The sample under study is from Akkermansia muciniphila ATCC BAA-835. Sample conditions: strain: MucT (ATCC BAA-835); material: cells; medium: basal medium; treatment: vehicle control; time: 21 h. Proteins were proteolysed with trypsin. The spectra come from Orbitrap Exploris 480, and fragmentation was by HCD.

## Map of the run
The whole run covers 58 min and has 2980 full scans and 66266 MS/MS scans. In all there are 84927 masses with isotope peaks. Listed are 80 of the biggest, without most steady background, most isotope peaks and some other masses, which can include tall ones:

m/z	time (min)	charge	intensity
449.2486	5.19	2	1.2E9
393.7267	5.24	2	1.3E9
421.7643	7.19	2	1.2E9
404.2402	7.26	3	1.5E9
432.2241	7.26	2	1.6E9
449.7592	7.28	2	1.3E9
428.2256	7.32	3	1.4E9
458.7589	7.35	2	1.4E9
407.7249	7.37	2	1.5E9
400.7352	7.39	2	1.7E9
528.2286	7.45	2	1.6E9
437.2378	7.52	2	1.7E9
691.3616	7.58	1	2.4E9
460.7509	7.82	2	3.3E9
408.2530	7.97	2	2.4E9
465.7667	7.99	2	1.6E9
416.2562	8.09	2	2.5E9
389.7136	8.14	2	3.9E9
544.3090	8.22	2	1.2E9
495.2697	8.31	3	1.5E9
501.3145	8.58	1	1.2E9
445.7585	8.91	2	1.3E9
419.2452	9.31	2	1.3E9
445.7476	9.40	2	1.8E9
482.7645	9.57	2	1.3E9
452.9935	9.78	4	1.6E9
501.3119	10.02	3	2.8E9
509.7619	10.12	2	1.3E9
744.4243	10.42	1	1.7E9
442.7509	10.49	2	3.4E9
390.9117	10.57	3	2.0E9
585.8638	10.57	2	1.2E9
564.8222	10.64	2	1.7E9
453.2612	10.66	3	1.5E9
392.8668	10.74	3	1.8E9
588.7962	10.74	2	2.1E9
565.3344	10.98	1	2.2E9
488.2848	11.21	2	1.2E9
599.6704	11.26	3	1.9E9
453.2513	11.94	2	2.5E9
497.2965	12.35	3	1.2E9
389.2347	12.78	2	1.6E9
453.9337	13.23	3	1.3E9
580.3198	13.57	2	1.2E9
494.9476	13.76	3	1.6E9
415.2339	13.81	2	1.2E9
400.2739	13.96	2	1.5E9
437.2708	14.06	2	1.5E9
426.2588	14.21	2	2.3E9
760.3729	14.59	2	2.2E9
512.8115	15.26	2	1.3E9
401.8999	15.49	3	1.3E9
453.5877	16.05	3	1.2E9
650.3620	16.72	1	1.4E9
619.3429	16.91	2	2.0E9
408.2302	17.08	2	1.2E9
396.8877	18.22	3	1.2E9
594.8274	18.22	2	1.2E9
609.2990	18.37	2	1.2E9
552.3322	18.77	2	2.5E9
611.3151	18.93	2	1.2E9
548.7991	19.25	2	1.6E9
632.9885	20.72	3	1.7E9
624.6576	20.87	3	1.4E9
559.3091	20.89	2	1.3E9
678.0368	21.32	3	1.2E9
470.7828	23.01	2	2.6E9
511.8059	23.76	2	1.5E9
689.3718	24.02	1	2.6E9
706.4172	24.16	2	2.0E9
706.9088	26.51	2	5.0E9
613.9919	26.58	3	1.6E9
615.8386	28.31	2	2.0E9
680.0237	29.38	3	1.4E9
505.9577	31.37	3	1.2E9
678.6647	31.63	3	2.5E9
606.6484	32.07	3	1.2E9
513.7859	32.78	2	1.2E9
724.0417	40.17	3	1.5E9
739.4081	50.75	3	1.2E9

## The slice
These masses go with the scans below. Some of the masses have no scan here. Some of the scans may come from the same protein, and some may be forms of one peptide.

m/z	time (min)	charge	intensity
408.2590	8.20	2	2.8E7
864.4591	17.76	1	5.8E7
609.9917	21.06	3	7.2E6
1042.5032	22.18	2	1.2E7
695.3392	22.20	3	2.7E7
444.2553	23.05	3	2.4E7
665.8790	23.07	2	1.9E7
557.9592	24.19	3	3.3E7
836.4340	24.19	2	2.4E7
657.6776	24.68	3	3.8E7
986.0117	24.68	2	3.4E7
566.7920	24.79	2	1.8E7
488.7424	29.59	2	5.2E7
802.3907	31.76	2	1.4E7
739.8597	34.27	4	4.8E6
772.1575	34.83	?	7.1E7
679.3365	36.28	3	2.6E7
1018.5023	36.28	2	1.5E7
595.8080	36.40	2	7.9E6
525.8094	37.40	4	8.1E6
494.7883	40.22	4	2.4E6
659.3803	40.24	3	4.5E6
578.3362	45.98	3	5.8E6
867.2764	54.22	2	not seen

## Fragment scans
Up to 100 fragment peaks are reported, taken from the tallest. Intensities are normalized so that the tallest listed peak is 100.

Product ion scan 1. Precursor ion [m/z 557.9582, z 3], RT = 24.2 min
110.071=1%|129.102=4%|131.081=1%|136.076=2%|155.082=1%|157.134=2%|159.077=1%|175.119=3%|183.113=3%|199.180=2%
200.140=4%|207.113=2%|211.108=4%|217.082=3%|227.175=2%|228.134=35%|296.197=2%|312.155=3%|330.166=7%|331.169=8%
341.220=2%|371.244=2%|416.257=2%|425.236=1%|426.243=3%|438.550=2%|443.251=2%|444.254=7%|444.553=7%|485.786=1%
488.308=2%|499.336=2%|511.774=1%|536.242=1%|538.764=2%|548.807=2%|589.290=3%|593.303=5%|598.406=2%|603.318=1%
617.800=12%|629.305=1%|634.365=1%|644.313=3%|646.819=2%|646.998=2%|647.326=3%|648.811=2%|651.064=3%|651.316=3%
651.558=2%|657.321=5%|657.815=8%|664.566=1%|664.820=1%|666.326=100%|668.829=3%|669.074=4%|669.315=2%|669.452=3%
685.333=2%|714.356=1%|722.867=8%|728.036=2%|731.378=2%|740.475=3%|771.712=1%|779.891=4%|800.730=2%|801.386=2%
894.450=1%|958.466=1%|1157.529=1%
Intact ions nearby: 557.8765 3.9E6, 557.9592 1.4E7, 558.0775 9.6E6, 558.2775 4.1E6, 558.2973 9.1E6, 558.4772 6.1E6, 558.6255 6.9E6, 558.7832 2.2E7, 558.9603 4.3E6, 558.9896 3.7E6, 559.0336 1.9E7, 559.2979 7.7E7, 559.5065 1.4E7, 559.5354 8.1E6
First choice: LNIPGTTGGTNWRER
How sure: 99%
Could also be: n/a
Protein: 4-alpha-glucanotransferase (Amuc_1621, B2ULZ7)
Marked peaks: 131.081: int. GT-28; 155.082: int. PG; 159.077: int. GT; 175.119: y1; 200.140: a2; 211.108: b2-17; 228.134: b2; 341.220: b3; 444.553: y12(3+); 538.764: y9(2+); 589.290: y10(2+); 617.800: y11(2+); 657.321: y12-18(2+); 657.815: y12-17(2+); 666.326: y12(2+); 714.356: y13-17(2+); 722.867: y13(2+); 779.891: y14(2+)

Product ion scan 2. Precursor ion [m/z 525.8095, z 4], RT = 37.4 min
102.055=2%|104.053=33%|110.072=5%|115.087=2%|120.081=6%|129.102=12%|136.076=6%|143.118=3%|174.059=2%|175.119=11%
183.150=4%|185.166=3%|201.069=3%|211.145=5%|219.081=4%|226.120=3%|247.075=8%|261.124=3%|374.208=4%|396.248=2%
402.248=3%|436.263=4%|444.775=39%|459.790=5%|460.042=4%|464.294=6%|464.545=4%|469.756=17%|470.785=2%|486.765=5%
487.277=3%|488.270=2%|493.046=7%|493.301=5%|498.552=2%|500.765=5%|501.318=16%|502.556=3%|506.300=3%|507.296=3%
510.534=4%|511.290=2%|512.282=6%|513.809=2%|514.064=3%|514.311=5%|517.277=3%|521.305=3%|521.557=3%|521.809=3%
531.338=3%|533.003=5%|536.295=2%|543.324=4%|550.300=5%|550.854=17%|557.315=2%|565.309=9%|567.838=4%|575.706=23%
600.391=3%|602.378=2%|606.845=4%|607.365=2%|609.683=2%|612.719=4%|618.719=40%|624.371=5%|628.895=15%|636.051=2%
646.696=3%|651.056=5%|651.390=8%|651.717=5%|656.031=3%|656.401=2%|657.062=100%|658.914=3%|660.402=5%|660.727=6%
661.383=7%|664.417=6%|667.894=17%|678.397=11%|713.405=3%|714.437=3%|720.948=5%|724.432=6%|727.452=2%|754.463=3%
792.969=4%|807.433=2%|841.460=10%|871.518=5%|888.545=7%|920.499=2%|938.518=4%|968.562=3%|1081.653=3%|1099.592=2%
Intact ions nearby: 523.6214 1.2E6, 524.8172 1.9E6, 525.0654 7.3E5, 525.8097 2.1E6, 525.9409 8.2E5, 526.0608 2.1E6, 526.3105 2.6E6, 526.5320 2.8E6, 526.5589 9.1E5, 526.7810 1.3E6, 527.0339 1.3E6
First choice: MDEKRLAGVVLPLFSLRR
How sure: 99%
Could also be: n/a
Protein: 4-alpha-glucanotransferase (Amuc_1621, B2ULZ7)
Marked peaks: 102.055: imm E; 104.053: imm M; 120.081: imm F; 175.119: y1; 183.150: int. LP-28; 211.145: int. LP; 219.081: a2; 247.075: b2; 396.248: y6(2+); 436.263: y7-17(2+); 444.775: y7(2+); 464.294: y16(4+); 464.545: y16(4+)+i; 493.046: y17(4+); 493.301: y17(4+)+i; 500.765: b9(2+); 501.318: y8(2+); 514.311: y4-17; 521.305: prec-18(4+); 521.557: prec-17(4+); 521.809: prec-17(4+)+i; 531.338: y4; 533.003: y14(3+); 550.300: b10(2+); 550.854: y9(2+); 575.706: y15(3+); 600.391: y10(2+); 606.845: b11(2+); 618.719: y16(3+); 628.895: y11(2+); 657.062: y17(3+); 660.402: y5-18; 661.383: y5-17; 664.417: y12(2+); 678.397: y5; 720.948: y13(2+); 871.518: y7-17; 888.545: y7; 1099.592: b10

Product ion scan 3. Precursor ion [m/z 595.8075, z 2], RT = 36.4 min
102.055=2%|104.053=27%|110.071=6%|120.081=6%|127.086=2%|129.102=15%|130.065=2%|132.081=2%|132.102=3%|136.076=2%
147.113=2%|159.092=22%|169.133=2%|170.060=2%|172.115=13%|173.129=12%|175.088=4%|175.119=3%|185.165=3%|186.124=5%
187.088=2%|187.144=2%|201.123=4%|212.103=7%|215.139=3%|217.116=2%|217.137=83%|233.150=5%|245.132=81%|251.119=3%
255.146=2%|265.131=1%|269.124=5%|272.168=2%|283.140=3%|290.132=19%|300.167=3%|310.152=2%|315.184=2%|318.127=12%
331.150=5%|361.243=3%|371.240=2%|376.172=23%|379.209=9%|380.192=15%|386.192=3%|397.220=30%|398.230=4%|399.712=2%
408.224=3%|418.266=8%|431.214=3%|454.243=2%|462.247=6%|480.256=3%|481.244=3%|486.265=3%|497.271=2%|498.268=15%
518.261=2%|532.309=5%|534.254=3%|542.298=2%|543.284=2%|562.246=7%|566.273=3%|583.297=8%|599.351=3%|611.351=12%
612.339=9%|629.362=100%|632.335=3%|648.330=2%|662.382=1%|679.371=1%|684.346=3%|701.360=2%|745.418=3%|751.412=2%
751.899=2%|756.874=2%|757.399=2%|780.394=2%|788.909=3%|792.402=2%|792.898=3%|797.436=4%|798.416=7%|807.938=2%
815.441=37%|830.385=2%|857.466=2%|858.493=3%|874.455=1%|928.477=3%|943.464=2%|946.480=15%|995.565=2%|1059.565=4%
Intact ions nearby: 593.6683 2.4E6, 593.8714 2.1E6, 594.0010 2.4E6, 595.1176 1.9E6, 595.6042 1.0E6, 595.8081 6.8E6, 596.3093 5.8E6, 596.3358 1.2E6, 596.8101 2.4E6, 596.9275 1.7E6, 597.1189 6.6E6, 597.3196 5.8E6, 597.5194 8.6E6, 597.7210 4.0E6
First choice: MLMWPNGKTL
How sure: 99%
Could also be: n/a
Protein: 4-alpha-glucanotransferase (Amuc_1621, B2ULZ7)
Marked peaks: 104.053: imm M; 132.102: y1; 159.092: imm W; 186.124: int. GK; 212.103: int. PN; 215.139: y2-18; 217.137: a2; 233.150: y2; 245.132: b2; 269.124: int. PNG; 290.132: int. MW-28; 300.167: int. NGK; 315.184: y6(2+); 318.127: int. MW; 361.243: y3; 376.172: b3; 397.220: int. PNGK; 399.712: y7-17(2+); 408.224: y7(2+); 418.266: y4; 431.214: int. LMW; 498.268: int. PNGKT; 532.309: y5; 534.254: a4; 562.246: b4; 611.351: y6-18; 612.339: y6-17; 629.362: y6; 797.436: y7-18; 798.416: y7-17; 815.441: y7; 928.477: y8-18; 946.480: y8; 1059.565: y9

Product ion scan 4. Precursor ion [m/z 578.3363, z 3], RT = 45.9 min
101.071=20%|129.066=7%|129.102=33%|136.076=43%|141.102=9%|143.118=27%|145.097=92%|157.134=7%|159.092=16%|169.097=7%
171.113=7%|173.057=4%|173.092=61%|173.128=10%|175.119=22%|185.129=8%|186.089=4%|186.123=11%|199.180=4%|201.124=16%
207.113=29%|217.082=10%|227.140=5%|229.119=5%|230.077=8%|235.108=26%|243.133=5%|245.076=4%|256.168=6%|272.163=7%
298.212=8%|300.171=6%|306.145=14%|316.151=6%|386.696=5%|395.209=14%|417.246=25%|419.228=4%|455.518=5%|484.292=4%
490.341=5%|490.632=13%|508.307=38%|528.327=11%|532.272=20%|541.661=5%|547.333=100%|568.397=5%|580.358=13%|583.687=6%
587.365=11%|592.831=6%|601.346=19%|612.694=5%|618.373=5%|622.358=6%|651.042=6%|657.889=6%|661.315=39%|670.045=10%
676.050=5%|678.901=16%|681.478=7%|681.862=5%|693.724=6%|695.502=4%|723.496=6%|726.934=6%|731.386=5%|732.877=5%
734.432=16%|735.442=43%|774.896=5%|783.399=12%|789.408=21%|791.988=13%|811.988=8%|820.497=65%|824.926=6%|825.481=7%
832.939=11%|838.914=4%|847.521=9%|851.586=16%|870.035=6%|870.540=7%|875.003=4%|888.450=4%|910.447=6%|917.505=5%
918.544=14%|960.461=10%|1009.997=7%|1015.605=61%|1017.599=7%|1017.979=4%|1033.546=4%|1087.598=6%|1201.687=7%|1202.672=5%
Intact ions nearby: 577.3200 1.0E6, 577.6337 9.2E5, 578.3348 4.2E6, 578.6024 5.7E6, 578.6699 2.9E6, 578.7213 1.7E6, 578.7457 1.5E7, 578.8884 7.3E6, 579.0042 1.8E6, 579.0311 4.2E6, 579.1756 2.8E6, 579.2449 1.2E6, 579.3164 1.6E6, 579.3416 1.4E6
First choice: YAAILWPALFGINKR
How sure: 99%
Could also be: n/a
Protein: 4-alpha-glucanotransferase (Amuc_1621, B2ULZ7)
Marked peaks: 136.076: imm Y; 159.092: imm W; 175.119: y1; 207.113: a2; 235.108: b2; 256.168: int. AAI; 298.212: int. AIL; 306.145: b3; 419.228: b4; 484.292: int. AILW; 508.307: y9(2+); 587.365: y5; 592.831: y10-17(2+); 601.346: y10(2+); 657.889: y11(2+); 734.432: y6; 847.521: y7; 918.544: y8; 1015.605: y9; 1201.687: y10

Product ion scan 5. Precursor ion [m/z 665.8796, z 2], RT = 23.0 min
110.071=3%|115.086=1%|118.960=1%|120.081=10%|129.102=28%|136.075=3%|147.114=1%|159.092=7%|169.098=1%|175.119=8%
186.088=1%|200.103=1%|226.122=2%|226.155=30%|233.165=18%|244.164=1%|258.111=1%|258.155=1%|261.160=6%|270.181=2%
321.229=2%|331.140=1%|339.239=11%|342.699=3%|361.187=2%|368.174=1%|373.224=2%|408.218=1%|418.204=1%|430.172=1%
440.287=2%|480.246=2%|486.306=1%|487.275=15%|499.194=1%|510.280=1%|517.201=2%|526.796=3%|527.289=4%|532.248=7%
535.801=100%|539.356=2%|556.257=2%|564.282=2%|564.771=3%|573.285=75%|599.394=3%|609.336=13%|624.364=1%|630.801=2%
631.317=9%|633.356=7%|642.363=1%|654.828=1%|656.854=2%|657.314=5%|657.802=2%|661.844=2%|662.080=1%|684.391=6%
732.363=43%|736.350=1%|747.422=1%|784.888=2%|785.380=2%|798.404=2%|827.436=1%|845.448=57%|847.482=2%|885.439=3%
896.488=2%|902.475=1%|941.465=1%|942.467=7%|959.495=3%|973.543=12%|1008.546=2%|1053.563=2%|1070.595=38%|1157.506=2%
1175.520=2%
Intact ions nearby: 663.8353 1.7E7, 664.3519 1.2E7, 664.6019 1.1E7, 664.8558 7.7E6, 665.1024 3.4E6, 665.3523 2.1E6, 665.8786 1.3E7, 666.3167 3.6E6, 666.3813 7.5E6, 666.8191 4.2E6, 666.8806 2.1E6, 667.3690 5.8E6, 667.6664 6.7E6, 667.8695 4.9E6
First choice: LFPKITVNNER
How sure: 99%
Could also be: n/a
Protein: 4-alpha-glucanotransferase (Amuc_1621, B2ULZ7)
Marked peaks: 120.081: imm F; 175.119: y1; 226.155: int. PK; 233.165: a2; 261.160: b2; 339.239: int. PKI; 373.224: int. FPK; 418.204: y3; 440.287: int. PKIT; 486.306: b4; 487.275: y8(2+); 526.796: y9-18(2+); 527.289: y9-17(2+); 532.248: y4; 535.801: y9(2+); 539.356: int. PKITV; 599.394: b5; 609.336: y10(2+); 631.317: y5; 732.363: y6; 827.436: y7-18; 845.448: y7; 973.543: y8; 1053.563: y9-17; 1070.595: y9

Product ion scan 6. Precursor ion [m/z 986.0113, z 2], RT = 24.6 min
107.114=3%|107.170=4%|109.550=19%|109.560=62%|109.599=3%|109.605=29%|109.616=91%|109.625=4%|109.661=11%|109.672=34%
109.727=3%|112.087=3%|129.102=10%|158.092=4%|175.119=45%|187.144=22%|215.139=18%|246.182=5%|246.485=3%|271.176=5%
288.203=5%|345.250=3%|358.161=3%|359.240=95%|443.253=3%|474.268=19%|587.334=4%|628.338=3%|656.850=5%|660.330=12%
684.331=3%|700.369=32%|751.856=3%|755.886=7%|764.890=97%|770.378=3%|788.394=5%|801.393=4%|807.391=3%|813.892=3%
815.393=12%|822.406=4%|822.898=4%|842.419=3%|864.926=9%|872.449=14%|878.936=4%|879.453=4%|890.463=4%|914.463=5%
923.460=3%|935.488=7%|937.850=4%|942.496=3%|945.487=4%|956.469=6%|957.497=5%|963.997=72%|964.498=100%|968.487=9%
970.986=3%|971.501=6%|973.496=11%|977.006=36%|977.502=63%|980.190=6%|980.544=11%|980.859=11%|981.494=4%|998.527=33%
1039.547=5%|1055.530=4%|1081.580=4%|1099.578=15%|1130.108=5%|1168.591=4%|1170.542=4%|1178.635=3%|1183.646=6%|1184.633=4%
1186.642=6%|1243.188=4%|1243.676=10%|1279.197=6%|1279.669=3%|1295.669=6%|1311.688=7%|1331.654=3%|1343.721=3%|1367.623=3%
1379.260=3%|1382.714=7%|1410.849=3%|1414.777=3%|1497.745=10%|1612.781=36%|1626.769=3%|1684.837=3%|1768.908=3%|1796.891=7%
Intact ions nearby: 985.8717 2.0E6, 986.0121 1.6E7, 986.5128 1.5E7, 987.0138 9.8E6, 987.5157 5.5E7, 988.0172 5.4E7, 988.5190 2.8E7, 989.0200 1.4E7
First choice: TIIDESGRTPLQGEDAIR
How sure: 99%
Could also be: n/a
Protein: 4-alpha-glucanotransferase (Amuc_1621, B2ULZ7)
Marked peaks: 112.087: imm R-17; 158.092: y1-17; 175.119: y1; 187.144: a2; 215.139: b2; 271.176: y2-17; 288.203: y2; 358.161: int. IDE; 359.240: y3; 443.253: b4; 474.268: y4; 628.338: y11(2+); 656.850: y12(2+); 660.330: y6; 700.369: y13(2+); 755.886: y14-18(2+); 764.890: y14(2+); 770.378: y7-18; 788.394: y7; 813.892: y15-17(2+); 822.406: y15(2+); 842.419: b16(2+); 872.449: b8; 878.936: y16(2+); 935.488: y17(2+); 956.469: b9-17; 973.496: b9; 977.006: prec-18(2+); 977.502: prec-17(2+); 981.494: y9-17; 998.527: y9; 1099.578: y10; 1183.646: b11; 1295.669: y12-17; 1311.688: b12; 1382.714: y13-17; 1497.745: b14; 1612.781: b15; 1626.769: y15-17; 1768.908: a17; 1796.891: b17

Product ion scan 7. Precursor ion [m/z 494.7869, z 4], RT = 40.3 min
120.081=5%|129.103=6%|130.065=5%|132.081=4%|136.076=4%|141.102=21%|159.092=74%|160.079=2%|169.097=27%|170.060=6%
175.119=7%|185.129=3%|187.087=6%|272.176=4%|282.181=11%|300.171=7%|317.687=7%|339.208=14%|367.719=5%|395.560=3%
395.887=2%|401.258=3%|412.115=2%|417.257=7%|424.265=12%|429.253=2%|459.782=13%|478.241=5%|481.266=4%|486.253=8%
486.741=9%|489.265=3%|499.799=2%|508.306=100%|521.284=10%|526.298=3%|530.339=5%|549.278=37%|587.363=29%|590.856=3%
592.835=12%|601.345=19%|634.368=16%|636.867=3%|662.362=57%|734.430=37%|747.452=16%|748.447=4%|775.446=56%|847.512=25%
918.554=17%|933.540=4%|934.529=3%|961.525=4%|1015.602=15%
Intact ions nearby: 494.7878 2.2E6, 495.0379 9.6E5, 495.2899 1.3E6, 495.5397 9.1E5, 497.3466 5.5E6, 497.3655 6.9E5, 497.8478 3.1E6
Against scan 4, the neutral mass is about 243.13 Da heavier. Shared peaks include scan 4's y1, y5, y6, y7, y8, y9, y9(2+) and y10(2+). Moved by the same mass: scan 4's b2 to 478.241 (b4 here), b3 to 549.278 (b5 here), b4 to 662.362 (b6 here).
First choice: SRYAAILWPALFGINKR
How sure: 99%
Could also be: n/a
Protein: 4-alpha-glucanotransferase (Amuc_1621, B2ULZ7)
Marked peaks: 120.081: imm F; 136.076: imm Y; 141.102: int. PA-28; 159.092: imm W; 169.097: int. PA; 175.119: y1; 185.129: int. AI; 272.176: int. LW-28; 282.181: int. PAL; 300.171: int. LW; 339.208: y9(3+); 367.719: y6(2+); 417.257: y3; 424.265: y7(2+); 429.253: int. PALF; 459.782: y8(2+); 478.241: b4; 481.266: b8(2+); 508.306: y9(2+); 521.284: b9-17(2+); 530.339: y4; 549.278: b5; 587.363: y5; 592.835: y10-17(2+); 601.345: y10(2+); 634.368: a6; 662.362: b6; 734.430: y6; 747.452: a7; 775.446: b7; 847.512: y7; 918.554: y8; 961.525: b8; 1015.602: y9

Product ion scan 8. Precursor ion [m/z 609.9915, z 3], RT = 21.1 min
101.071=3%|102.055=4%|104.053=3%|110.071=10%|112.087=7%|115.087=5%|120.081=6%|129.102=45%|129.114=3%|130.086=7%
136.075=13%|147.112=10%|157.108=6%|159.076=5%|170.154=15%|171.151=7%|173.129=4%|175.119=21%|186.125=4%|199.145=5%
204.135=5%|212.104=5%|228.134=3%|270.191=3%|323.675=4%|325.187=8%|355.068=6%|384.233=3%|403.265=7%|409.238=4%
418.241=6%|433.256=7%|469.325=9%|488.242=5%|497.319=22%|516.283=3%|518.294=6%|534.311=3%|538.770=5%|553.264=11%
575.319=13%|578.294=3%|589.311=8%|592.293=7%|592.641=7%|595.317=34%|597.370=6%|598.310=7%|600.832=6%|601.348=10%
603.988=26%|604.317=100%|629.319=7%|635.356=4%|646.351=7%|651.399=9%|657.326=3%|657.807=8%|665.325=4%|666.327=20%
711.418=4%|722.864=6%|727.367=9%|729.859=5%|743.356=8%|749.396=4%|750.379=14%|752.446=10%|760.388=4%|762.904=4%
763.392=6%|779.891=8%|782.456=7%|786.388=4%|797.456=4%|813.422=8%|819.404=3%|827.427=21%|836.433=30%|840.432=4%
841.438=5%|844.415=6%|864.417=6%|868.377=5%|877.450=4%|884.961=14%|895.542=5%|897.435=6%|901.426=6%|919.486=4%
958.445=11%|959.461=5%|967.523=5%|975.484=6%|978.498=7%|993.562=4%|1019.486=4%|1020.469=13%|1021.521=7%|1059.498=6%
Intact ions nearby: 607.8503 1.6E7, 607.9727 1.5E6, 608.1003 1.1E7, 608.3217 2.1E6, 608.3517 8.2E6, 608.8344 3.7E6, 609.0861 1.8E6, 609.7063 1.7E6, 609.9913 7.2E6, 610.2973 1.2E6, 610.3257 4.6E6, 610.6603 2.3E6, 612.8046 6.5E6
Compared with scan 1, the neutral mass is about 156.10 Da heavier. Recurring here: scan 1's y1, y9(2+), y12(2+), y13(2+) and y14(2+). Moved by the same mass: scan 1's b2 to 384.233 (b3 here), b3 to 497.319 (b4 here).
First choice: RLNIPGTTGGTNWRER
How sure: 99%
Could also be: n/a
Protein: 4-alpha-glucanotransferase (Amuc_1621, B2ULZ7)
Marked peaks: 102.055: imm E; 112.087: imm R-17; 129.114: a1; 157.108: y1-18; 159.076: int. GT; 175.119: y1; 228.134: int. LN; 270.191: b2; 323.675: y4(2+); 325.187: int. NIP; 384.233: b3; 418.241: b8-18(2+); 469.325: a4; 488.242: y8(2+); 497.319: b4; 538.770: y9(2+); 603.988: prec-18(3+); 604.317: prec-17(3+); 629.319: y4-17; 646.351: y4; 651.399: b6; 657.326: y12-18(2+); 657.807: y12-17(2+); 666.327: y12(2+); 722.864: y13(2+); 743.356: y5-17; 752.446: b7; 760.388: y5; 762.904: b14(2+); 779.891: y14(2+); 827.427: b15(2+); 836.433: y15(2+); 844.415: y6-17; 901.426: y7-17; 958.445: y8-17; 967.523: b10; 975.484: y8; 1059.498: y9-17

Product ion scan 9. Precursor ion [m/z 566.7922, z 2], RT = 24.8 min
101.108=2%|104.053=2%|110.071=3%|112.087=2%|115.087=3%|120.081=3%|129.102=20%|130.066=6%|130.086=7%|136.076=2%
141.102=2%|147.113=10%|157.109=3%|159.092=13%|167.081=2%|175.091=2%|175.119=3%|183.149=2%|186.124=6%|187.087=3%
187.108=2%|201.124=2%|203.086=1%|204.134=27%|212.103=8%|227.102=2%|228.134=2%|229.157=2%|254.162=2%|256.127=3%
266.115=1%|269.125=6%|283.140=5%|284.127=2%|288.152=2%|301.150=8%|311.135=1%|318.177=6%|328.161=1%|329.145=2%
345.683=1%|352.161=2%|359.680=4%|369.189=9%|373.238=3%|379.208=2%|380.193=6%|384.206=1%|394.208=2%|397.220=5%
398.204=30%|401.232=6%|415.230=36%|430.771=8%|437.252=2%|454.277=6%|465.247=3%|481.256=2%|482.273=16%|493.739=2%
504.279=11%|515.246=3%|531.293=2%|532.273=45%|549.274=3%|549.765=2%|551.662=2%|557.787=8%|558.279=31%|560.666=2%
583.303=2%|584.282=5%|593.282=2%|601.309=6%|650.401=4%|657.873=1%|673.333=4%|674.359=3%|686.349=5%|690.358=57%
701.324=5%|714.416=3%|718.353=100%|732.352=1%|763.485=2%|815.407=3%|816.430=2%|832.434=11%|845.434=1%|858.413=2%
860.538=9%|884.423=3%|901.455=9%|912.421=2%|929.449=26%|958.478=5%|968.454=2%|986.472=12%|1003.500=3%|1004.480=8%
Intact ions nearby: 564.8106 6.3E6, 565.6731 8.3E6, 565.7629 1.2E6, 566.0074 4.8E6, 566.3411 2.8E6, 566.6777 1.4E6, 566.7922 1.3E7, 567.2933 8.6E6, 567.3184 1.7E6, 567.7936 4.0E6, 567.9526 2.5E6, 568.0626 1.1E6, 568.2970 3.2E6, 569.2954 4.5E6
First choice: RMLMWPNGK
How sure: 99%
Could also be: n/a
Protein: 4-alpha-glucanotransferase (Amuc_1621, B2ULZ7)
Marked peaks: 101.108: imm K; 104.053: imm M; 112.087: imm R-17; 129.102: y1-18; 130.086: y1-17; 147.113: y1; 159.092: imm W; 186.124: y2-18; 187.108: y2-17; 204.134: y2; 212.103: int. PN; 269.125: int. PNG; 288.152: b2; 301.150: y3-17; 318.177: y3; 359.680: b5(2+); 373.238: a3; 384.206: b3-17; 397.220: y4-18; 398.204: y4-17; 401.232: b3; 415.230: y4; 493.739: b8(2+); 504.279: a4; 515.246: b4-17; 532.273: b4; 557.787: prec-18(2+); 558.279: prec-17(2+); 584.282: y5-17; 601.309: y5; 690.358: a5; 701.324: b5-17; 718.353: b5; 732.352: y6; 815.407: b6; 845.434: y7; 901.455: a7; 912.421: b7-17; 929.449: b7; 958.478: a8; 968.454: b8-18; 986.472: b8

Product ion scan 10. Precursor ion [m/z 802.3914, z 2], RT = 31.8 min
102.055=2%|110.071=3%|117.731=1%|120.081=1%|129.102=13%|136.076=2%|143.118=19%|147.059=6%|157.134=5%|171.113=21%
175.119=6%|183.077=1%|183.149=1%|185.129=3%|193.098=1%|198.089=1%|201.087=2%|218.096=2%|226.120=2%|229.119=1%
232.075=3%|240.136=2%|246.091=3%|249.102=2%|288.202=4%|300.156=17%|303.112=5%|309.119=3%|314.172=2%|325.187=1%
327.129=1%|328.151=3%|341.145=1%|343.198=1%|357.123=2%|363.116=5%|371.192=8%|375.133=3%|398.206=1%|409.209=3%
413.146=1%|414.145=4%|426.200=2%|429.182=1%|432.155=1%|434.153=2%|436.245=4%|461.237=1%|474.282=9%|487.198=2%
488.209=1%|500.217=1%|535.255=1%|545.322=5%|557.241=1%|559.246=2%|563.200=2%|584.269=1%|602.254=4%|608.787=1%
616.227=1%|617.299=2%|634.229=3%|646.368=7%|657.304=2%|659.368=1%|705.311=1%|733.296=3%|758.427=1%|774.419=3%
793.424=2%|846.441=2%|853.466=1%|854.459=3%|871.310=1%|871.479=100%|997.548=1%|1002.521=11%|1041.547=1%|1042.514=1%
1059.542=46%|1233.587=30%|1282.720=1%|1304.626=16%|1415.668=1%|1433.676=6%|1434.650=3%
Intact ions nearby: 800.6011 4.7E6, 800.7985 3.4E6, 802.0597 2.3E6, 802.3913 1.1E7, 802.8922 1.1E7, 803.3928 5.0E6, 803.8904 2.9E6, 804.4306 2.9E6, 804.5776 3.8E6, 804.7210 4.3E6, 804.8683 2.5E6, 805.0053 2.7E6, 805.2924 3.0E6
First choice: AVEAC(pam)GMPQTAWLR
How sure: 90%
Could also be: n/a
Protein: 4-alpha-glucanotransferase (Amuc_1621, B2ULZ7)
Marked peaks: 102.055: imm E; 143.118: a2; 171.113: b2; 175.119: y1; 183.077: int. EA-18; 201.087: int. EA; 218.096: int. AC(pam)-28; 226.120: int. PQ; 229.119: int. VE; 232.075: int. C(pam)G; 246.091: int. AC(pam); 288.202: y2; 300.156: b3; 303.112: int. AC(pam)G; 343.198: a4; 357.123: int. EAC(pam)-18; 363.116: int. C(pam)GM; 371.192: b4; 375.133: int. EAC(pam); 398.206: int. PQTA; 432.155: int. EAC(pam)G; 434.153: int. AC(pam)GM; 436.245: y7(2+); 474.282: y3; 545.322: y4; 602.254: b6; 608.787: y10-17(2+); 617.299: y10(2+); 646.368: y5; 705.311: a7; 733.296: b7; 774.419: y6; 853.466: y7-18; 854.459: y7-17; 871.479: y7; 1002.521: y8; 1042.514: y9-17; 1059.542: y9; 1233.587: y10; 1304.626: y11; 1415.668: y12-18; 1433.676: y12

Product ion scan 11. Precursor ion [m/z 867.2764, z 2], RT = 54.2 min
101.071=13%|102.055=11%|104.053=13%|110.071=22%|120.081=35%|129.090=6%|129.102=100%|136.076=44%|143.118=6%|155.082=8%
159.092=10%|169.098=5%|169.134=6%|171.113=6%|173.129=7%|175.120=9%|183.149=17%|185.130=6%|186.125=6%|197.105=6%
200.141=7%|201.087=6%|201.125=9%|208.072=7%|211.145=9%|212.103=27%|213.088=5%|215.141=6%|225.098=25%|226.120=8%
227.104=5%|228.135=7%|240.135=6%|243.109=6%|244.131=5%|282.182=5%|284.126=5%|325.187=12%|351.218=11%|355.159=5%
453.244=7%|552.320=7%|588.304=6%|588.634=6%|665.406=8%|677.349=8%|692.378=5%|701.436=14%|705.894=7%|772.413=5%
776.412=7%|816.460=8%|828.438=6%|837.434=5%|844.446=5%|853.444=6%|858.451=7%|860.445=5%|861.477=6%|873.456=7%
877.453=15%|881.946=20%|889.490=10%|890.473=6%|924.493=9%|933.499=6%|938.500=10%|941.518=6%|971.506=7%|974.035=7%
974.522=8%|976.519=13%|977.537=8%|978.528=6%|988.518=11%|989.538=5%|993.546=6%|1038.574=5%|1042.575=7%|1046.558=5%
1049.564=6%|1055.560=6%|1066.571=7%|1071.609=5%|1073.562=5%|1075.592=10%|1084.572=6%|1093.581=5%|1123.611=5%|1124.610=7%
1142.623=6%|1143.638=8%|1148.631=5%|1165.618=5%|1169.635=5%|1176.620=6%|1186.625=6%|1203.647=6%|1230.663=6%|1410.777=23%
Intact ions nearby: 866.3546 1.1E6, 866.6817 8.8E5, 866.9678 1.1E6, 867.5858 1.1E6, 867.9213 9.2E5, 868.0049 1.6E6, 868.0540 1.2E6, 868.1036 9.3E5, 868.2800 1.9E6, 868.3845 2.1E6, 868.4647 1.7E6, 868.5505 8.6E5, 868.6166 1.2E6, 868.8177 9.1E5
First choice: none found

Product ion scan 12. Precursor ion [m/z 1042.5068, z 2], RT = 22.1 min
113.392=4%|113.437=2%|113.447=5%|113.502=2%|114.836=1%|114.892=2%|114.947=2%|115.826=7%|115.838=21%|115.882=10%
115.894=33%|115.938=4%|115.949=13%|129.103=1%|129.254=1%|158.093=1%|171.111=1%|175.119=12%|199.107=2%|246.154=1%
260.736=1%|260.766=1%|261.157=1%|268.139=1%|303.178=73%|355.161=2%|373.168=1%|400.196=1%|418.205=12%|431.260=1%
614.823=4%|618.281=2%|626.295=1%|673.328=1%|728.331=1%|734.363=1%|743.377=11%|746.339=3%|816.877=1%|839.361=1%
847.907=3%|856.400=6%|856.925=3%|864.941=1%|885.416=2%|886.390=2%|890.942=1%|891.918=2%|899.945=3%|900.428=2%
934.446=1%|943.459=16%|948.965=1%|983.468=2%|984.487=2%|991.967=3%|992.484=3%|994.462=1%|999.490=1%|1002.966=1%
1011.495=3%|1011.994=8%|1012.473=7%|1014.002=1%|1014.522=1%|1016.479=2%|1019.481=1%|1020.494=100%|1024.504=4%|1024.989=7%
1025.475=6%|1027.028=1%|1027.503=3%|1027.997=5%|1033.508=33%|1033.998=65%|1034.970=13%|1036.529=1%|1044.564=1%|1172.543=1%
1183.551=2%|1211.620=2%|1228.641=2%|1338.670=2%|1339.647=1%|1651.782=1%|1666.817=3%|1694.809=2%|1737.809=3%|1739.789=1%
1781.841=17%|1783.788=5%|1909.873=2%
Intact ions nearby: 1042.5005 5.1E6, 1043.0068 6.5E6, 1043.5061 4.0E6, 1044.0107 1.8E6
First choice: TPSSPEQENIVRQAEDGAR
How sure: 99%
Could also be: n/a
Protein: 4-alpha-glucanotransferase (Amuc_1621, B2ULZ7)
Marked peaks: 158.093: y1-17; 171.111: a2; 175.119: y1; 199.107: b2; 246.154: y2; 303.178: y3; 355.161: b4-18; 373.168: b4; 400.196: y4-18; 418.205: y4; 614.823: y11(2+); 618.281: y6; 728.331: y7-18; 734.363: y13-18(2+); 743.377: y13(2+); 746.339: y7; 847.907: y15-17(2+); 885.416: y8-17; 890.942: y16-18(2+); 899.945: y16(2+); 934.446: y17-18(2+); 943.459: y17(2+); 983.468: y18-17(2+); 984.487: y9-17; 991.967: y18(2+); 1033.508: prec-18(2+); 1033.998: prec-17(2+); 1211.620: y11-17; 1228.641: y11; 1338.670: b12; 1339.647: y12-18; 1666.817: b15; 1694.809: y15-17; 1781.841: b16; 1909.873: b18

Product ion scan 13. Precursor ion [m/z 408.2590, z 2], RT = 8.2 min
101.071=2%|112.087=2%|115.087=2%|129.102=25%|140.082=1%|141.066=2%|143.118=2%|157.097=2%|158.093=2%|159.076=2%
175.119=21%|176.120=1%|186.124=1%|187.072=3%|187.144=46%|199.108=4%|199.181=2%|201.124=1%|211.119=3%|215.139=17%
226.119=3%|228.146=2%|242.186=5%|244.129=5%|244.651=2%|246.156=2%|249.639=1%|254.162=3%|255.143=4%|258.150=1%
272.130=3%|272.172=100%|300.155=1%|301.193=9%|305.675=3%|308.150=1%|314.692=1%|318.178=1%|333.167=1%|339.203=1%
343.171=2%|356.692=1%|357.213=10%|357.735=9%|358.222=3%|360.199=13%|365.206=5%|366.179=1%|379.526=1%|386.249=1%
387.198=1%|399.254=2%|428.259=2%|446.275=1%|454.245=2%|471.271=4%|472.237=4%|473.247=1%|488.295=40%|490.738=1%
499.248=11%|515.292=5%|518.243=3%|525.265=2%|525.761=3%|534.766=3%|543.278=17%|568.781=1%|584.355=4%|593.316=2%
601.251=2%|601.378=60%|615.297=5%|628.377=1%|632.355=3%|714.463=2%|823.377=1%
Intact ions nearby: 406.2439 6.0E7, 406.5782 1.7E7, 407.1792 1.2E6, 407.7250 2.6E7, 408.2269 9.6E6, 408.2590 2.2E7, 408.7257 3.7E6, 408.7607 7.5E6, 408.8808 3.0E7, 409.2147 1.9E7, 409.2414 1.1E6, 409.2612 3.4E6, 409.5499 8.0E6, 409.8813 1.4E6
First choice: TLIKNAR
How sure: 99%
Could also be: n/a
Protein: N-acetylglucosamine-6-phosphate deacetylase (Amuc_0948, B2UQP5)
Marked peaks: 112.087: imm R-17; 158.093: y1-17; 175.119: y1; 176.120: y1+i; 187.144: a2; 215.139: b2; 228.146: y2-18; 242.186: int. IK; 244.651: y4(2+); 246.156: y2; 301.193: y5(2+); 343.171: y3-17; 357.735: y6(2+); 360.199: y3; 399.254: prec-18(2+); 471.271: y4-17; 488.295: y4; 584.355: y5-17; 601.378: y5; 714.463: y6

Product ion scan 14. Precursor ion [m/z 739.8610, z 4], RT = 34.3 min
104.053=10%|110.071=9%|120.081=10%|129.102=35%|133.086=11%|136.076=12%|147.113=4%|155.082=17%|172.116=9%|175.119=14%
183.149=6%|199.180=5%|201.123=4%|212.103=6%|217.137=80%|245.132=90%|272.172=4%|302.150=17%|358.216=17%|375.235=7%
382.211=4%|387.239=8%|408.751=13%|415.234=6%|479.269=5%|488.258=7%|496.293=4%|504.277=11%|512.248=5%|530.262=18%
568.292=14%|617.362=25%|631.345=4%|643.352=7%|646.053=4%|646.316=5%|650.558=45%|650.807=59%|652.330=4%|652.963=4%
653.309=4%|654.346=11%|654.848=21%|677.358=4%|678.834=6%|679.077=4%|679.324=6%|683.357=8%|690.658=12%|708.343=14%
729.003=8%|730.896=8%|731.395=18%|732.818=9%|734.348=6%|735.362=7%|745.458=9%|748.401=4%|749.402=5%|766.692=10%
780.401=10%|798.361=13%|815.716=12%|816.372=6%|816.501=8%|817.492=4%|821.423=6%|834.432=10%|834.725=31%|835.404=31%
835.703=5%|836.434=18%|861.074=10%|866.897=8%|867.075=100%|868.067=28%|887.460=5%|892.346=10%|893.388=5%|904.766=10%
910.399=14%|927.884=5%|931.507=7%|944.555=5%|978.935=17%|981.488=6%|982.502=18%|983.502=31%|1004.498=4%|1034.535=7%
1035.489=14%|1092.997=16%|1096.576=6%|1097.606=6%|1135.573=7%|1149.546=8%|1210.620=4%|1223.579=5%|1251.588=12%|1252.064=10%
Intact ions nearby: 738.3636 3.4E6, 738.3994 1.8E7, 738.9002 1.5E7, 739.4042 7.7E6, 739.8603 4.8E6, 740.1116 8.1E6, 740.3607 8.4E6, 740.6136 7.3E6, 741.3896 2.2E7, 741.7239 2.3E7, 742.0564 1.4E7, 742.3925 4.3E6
First choice: MLLPGFIDIHSHGAGGCDTCDAKLESLR
How sure: 99%
Could also be: n/a
Protein: N-acetylglucosamine-6-phosphate deacetylase (Amuc_0948, B2UQP5)
Marked peaks: 104.053: imm M; 110.071: imm H; 120.081: imm F; 155.082: int. PG; 175.119: y1; 201.123: int. SL; 217.137: a2; 245.132: b2; 302.150: int. PGF; 358.216: b3; 375.235: y3; 408.751: y7(2+); 415.234: int. LPGF; 504.277: y4; 530.262: int. PGFID; 568.292: y10(2+); 617.362: y5; 650.558: y25(4+); 650.807: y25(4+)+i; 652.963: y19(3+); 690.658: y20(3+); 729.003: y21(3+); 735.362: prec-18(4+); 745.458: y6; 766.692: y22(3+); 798.361: y16(2+); 815.716: y23(3+); 816.501: y7; 834.725: y24(3+); 866.897: y17(2+); 867.075: y25(3+); 887.460: b8; 904.766: y26(3+); 910.399: y18(2+); 978.935: y19(2+); 1034.535: y9; 1035.489: y20(2+); 1092.997: y21(2+); 1135.573: y10; 1149.546: y22(2+); 1251.588: y24(2+)

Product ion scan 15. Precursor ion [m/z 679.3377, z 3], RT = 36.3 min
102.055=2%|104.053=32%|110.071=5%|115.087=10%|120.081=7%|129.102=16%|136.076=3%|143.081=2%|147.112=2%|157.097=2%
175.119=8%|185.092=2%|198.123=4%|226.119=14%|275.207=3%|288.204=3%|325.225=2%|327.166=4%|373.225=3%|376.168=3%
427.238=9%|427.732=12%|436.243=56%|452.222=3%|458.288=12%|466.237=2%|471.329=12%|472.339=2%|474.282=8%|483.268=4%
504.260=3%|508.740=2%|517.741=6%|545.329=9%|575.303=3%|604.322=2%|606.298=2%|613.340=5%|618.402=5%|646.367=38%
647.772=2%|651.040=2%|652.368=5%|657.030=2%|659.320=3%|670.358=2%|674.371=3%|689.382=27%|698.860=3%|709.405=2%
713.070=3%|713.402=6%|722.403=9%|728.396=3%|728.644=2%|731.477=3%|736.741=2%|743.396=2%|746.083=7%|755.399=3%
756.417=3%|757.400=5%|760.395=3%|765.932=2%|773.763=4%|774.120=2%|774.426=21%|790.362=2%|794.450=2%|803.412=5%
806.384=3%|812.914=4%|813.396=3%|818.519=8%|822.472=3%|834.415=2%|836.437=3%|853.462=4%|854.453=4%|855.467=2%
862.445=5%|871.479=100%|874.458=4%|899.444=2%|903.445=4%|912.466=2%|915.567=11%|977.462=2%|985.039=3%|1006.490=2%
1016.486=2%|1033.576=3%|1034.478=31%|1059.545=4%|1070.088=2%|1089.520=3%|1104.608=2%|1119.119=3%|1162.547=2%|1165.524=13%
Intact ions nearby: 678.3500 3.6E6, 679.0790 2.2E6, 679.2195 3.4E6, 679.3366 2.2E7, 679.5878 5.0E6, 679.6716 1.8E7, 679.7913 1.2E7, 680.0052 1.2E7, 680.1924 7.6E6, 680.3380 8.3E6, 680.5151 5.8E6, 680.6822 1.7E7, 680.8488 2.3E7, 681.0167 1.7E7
Compared with scan 10, this peptide measures about 432.22 Da heavier. Recurring here: that scan's y1, y2, y3, y5, y6, y7, y7(2+) and y9. Shifted by that mass: scan 10's b4 to 803.412 (b7 here), b6 to 1034.478 (b10 here), b7 to 1165.524 (b11 here).
First choice: MPFKAVEACGMPQTAWLR
How sure: 99%
Could also be: n/a
Protein: 4-alpha-glucanotransferase (Amuc_1621, B2ULZ7)
Marked peaks: 102.055: imm E; 104.053: imm M; 120.081: imm F; 175.119: y1; 198.123: int. PQ-28; 226.119: int. PQ; 288.204: y2; 327.166: int. PQT; 373.225: int. PFK; 376.168: b3; 427.238: y7-18(2+); 427.732: y7-17(2+); 436.243: y7(2+); 474.282: y3; 504.260: b4; 508.740: b10-18(2+); 517.741: b10(2+); 575.303: b5; 646.367: y5; 674.371: b6; 756.417: y6-18; 757.400: y6-17; 774.426: y6; 803.412: b7; 853.462: y7-18; 854.453: y7-17; 871.479: y7; 874.458: b8; 977.462: b9; 1006.490: a10; 1034.478: b10; 1059.545: y9; 1162.547: y10; 1165.524: b11
Likely interfering peptide: AAPPAHRVQLYLQLGGLHGLDVATPSLFPVKK/5 at m/z 679.59, with 143.081: b2; 147.112: y1; 275.207: y2; 471.329: y4; 618.402: y5; 731.477: y6; 818.519: y7; 915.567: y8

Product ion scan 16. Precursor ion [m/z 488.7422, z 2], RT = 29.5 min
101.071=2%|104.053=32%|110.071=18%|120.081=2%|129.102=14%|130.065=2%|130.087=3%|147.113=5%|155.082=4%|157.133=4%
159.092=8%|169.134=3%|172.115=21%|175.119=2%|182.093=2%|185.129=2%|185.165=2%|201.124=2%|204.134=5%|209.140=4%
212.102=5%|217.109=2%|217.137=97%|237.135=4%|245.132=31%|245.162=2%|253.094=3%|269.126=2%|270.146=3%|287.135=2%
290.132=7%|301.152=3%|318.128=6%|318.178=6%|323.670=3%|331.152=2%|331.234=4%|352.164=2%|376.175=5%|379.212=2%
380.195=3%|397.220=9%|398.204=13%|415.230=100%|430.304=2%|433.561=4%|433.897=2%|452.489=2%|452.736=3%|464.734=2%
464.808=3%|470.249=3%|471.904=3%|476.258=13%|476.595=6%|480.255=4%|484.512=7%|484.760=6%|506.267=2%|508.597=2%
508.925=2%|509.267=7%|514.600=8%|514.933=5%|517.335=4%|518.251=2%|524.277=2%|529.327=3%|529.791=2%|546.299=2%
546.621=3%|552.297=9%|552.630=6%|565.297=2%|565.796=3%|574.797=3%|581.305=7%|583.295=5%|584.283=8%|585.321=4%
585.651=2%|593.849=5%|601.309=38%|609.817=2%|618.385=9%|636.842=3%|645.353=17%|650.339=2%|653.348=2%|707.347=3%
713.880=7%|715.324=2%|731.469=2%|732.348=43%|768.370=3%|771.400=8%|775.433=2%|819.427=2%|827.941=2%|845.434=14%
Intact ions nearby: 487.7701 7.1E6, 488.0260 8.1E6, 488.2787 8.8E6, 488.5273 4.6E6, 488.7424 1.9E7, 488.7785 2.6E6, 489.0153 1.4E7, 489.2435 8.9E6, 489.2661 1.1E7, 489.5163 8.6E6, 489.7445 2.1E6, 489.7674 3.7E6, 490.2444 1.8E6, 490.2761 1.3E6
Relative to scan 9, this peptide measures about 156.10 Da lighter. Recurring here: that scan's y1, y2, y3, y4, y5, y6 and y7. Moved by the same mass: scan 9's b3 to 245.132 (b2 here), b4 to 376.175 (b3 here).
First choice: MLMWPNGK
How sure: 99%
Could also be: n/a
Protein: 4-alpha-glucanotransferase (Amuc_1621, B2ULZ7)
Marked peaks: 104.053: imm M; 129.102: y1-18; 130.087: y1-17; 147.113: y1; 159.092: imm W; 204.134: y2; 212.102: int. PN; 217.137: a2; 245.132: b2; 269.126: int. PNG; 290.132: int. MW-28; 318.128: int. MW; 318.178: y3; 376.175: b3; 397.220: y4-18; 398.204: y4-17; 415.230: y4; 584.283: y5-17; 601.309: y5; 715.324: y6-17; 732.348: y6; 845.434: y7

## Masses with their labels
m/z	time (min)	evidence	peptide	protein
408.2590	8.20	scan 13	TLIKNAR	N-acetylglucosamine-6-phosphate deacetylase (B2UQP5)
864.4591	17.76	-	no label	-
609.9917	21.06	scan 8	RLNIPGTTGGTNWRER	4-alpha-glucanotransferase (B2ULZ7)
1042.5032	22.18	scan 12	TPSSPEQENIVRQAEDGAR	4-alpha-glucanotransferase (B2ULZ7)
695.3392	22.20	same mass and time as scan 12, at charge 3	TPSSPEQENIVRQAEDGAR	4-alpha-glucanotransferase (B2ULZ7)
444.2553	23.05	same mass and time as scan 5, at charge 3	LFPKITVNNER	4-alpha-glucanotransferase (B2ULZ7)
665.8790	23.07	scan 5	LFPKITVNNER	4-alpha-glucanotransferase (B2ULZ7)
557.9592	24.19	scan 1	LNIPGTTGGTNWRER	4-alpha-glucanotransferase (B2ULZ7)
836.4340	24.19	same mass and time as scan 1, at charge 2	LNIPGTTGGTNWRER	4-alpha-glucanotransferase (B2ULZ7)
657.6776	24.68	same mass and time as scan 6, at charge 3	TIIDESGRTPLQGEDAIR	4-alpha-glucanotransferase (B2ULZ7)
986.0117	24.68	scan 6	TIIDESGRTPLQGEDAIR	4-alpha-glucanotransferase (B2ULZ7)
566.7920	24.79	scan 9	RMLMWPNGK	4-alpha-glucanotransferase (B2ULZ7)
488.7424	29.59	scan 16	MLMWPNGK	4-alpha-glucanotransferase (B2ULZ7)
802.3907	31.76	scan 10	AVEAC(pam)GMPQTAWLR	4-alpha-glucanotransferase (B2ULZ7)
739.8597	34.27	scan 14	MLLPGFIDIHSHGAGGCDTCDAKLESLR	N-acetylglucosamine-6-phosphate deacetylase (B2UQP5)
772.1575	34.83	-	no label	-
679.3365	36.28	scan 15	MPFKAVEACGMPQTAWLR	4-alpha-glucanotransferase (B2ULZ7)
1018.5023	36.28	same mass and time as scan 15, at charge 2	MPFKAVEACGMPQTAWLR	4-alpha-glucanotransferase (B2ULZ7)
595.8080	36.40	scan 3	MLMWPNGKTL	4-alpha-glucanotransferase (B2ULZ7)
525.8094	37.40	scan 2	MDEKRLAGVVLPLFSLRR	4-alpha-glucanotransferase (B2ULZ7)
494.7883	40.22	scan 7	SRYAAILWPALFGINKR	4-alpha-glucanotransferase (B2ULZ7)
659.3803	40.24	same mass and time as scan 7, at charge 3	SRYAAILWPALFGINKR	4-alpha-glucanotransferase (B2ULZ7)
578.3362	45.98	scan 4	YAAILWPALFGINKR	4-alpha-glucanotransferase (B2ULZ7)
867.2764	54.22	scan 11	no label	-

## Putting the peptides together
- Scans 1, 2, 3, 4, 5, 6, 7, 8, 9, 10, 12, 15 and 16: 13 peptides of 4-alpha-glucanotransferase (Amuc_1621, B2ULZ7). These scans cover residues 5-22, 468-486, 523-590, 599-609 and 613-623 of its 623 residues.
- Scans 13 and 14: 2 peptides of N-acetylglucosamine-6-phosphate deacetylase (Amuc_0948, B2UQP5). These scans cover residues 3-9 and 52-79 of its 382 residues.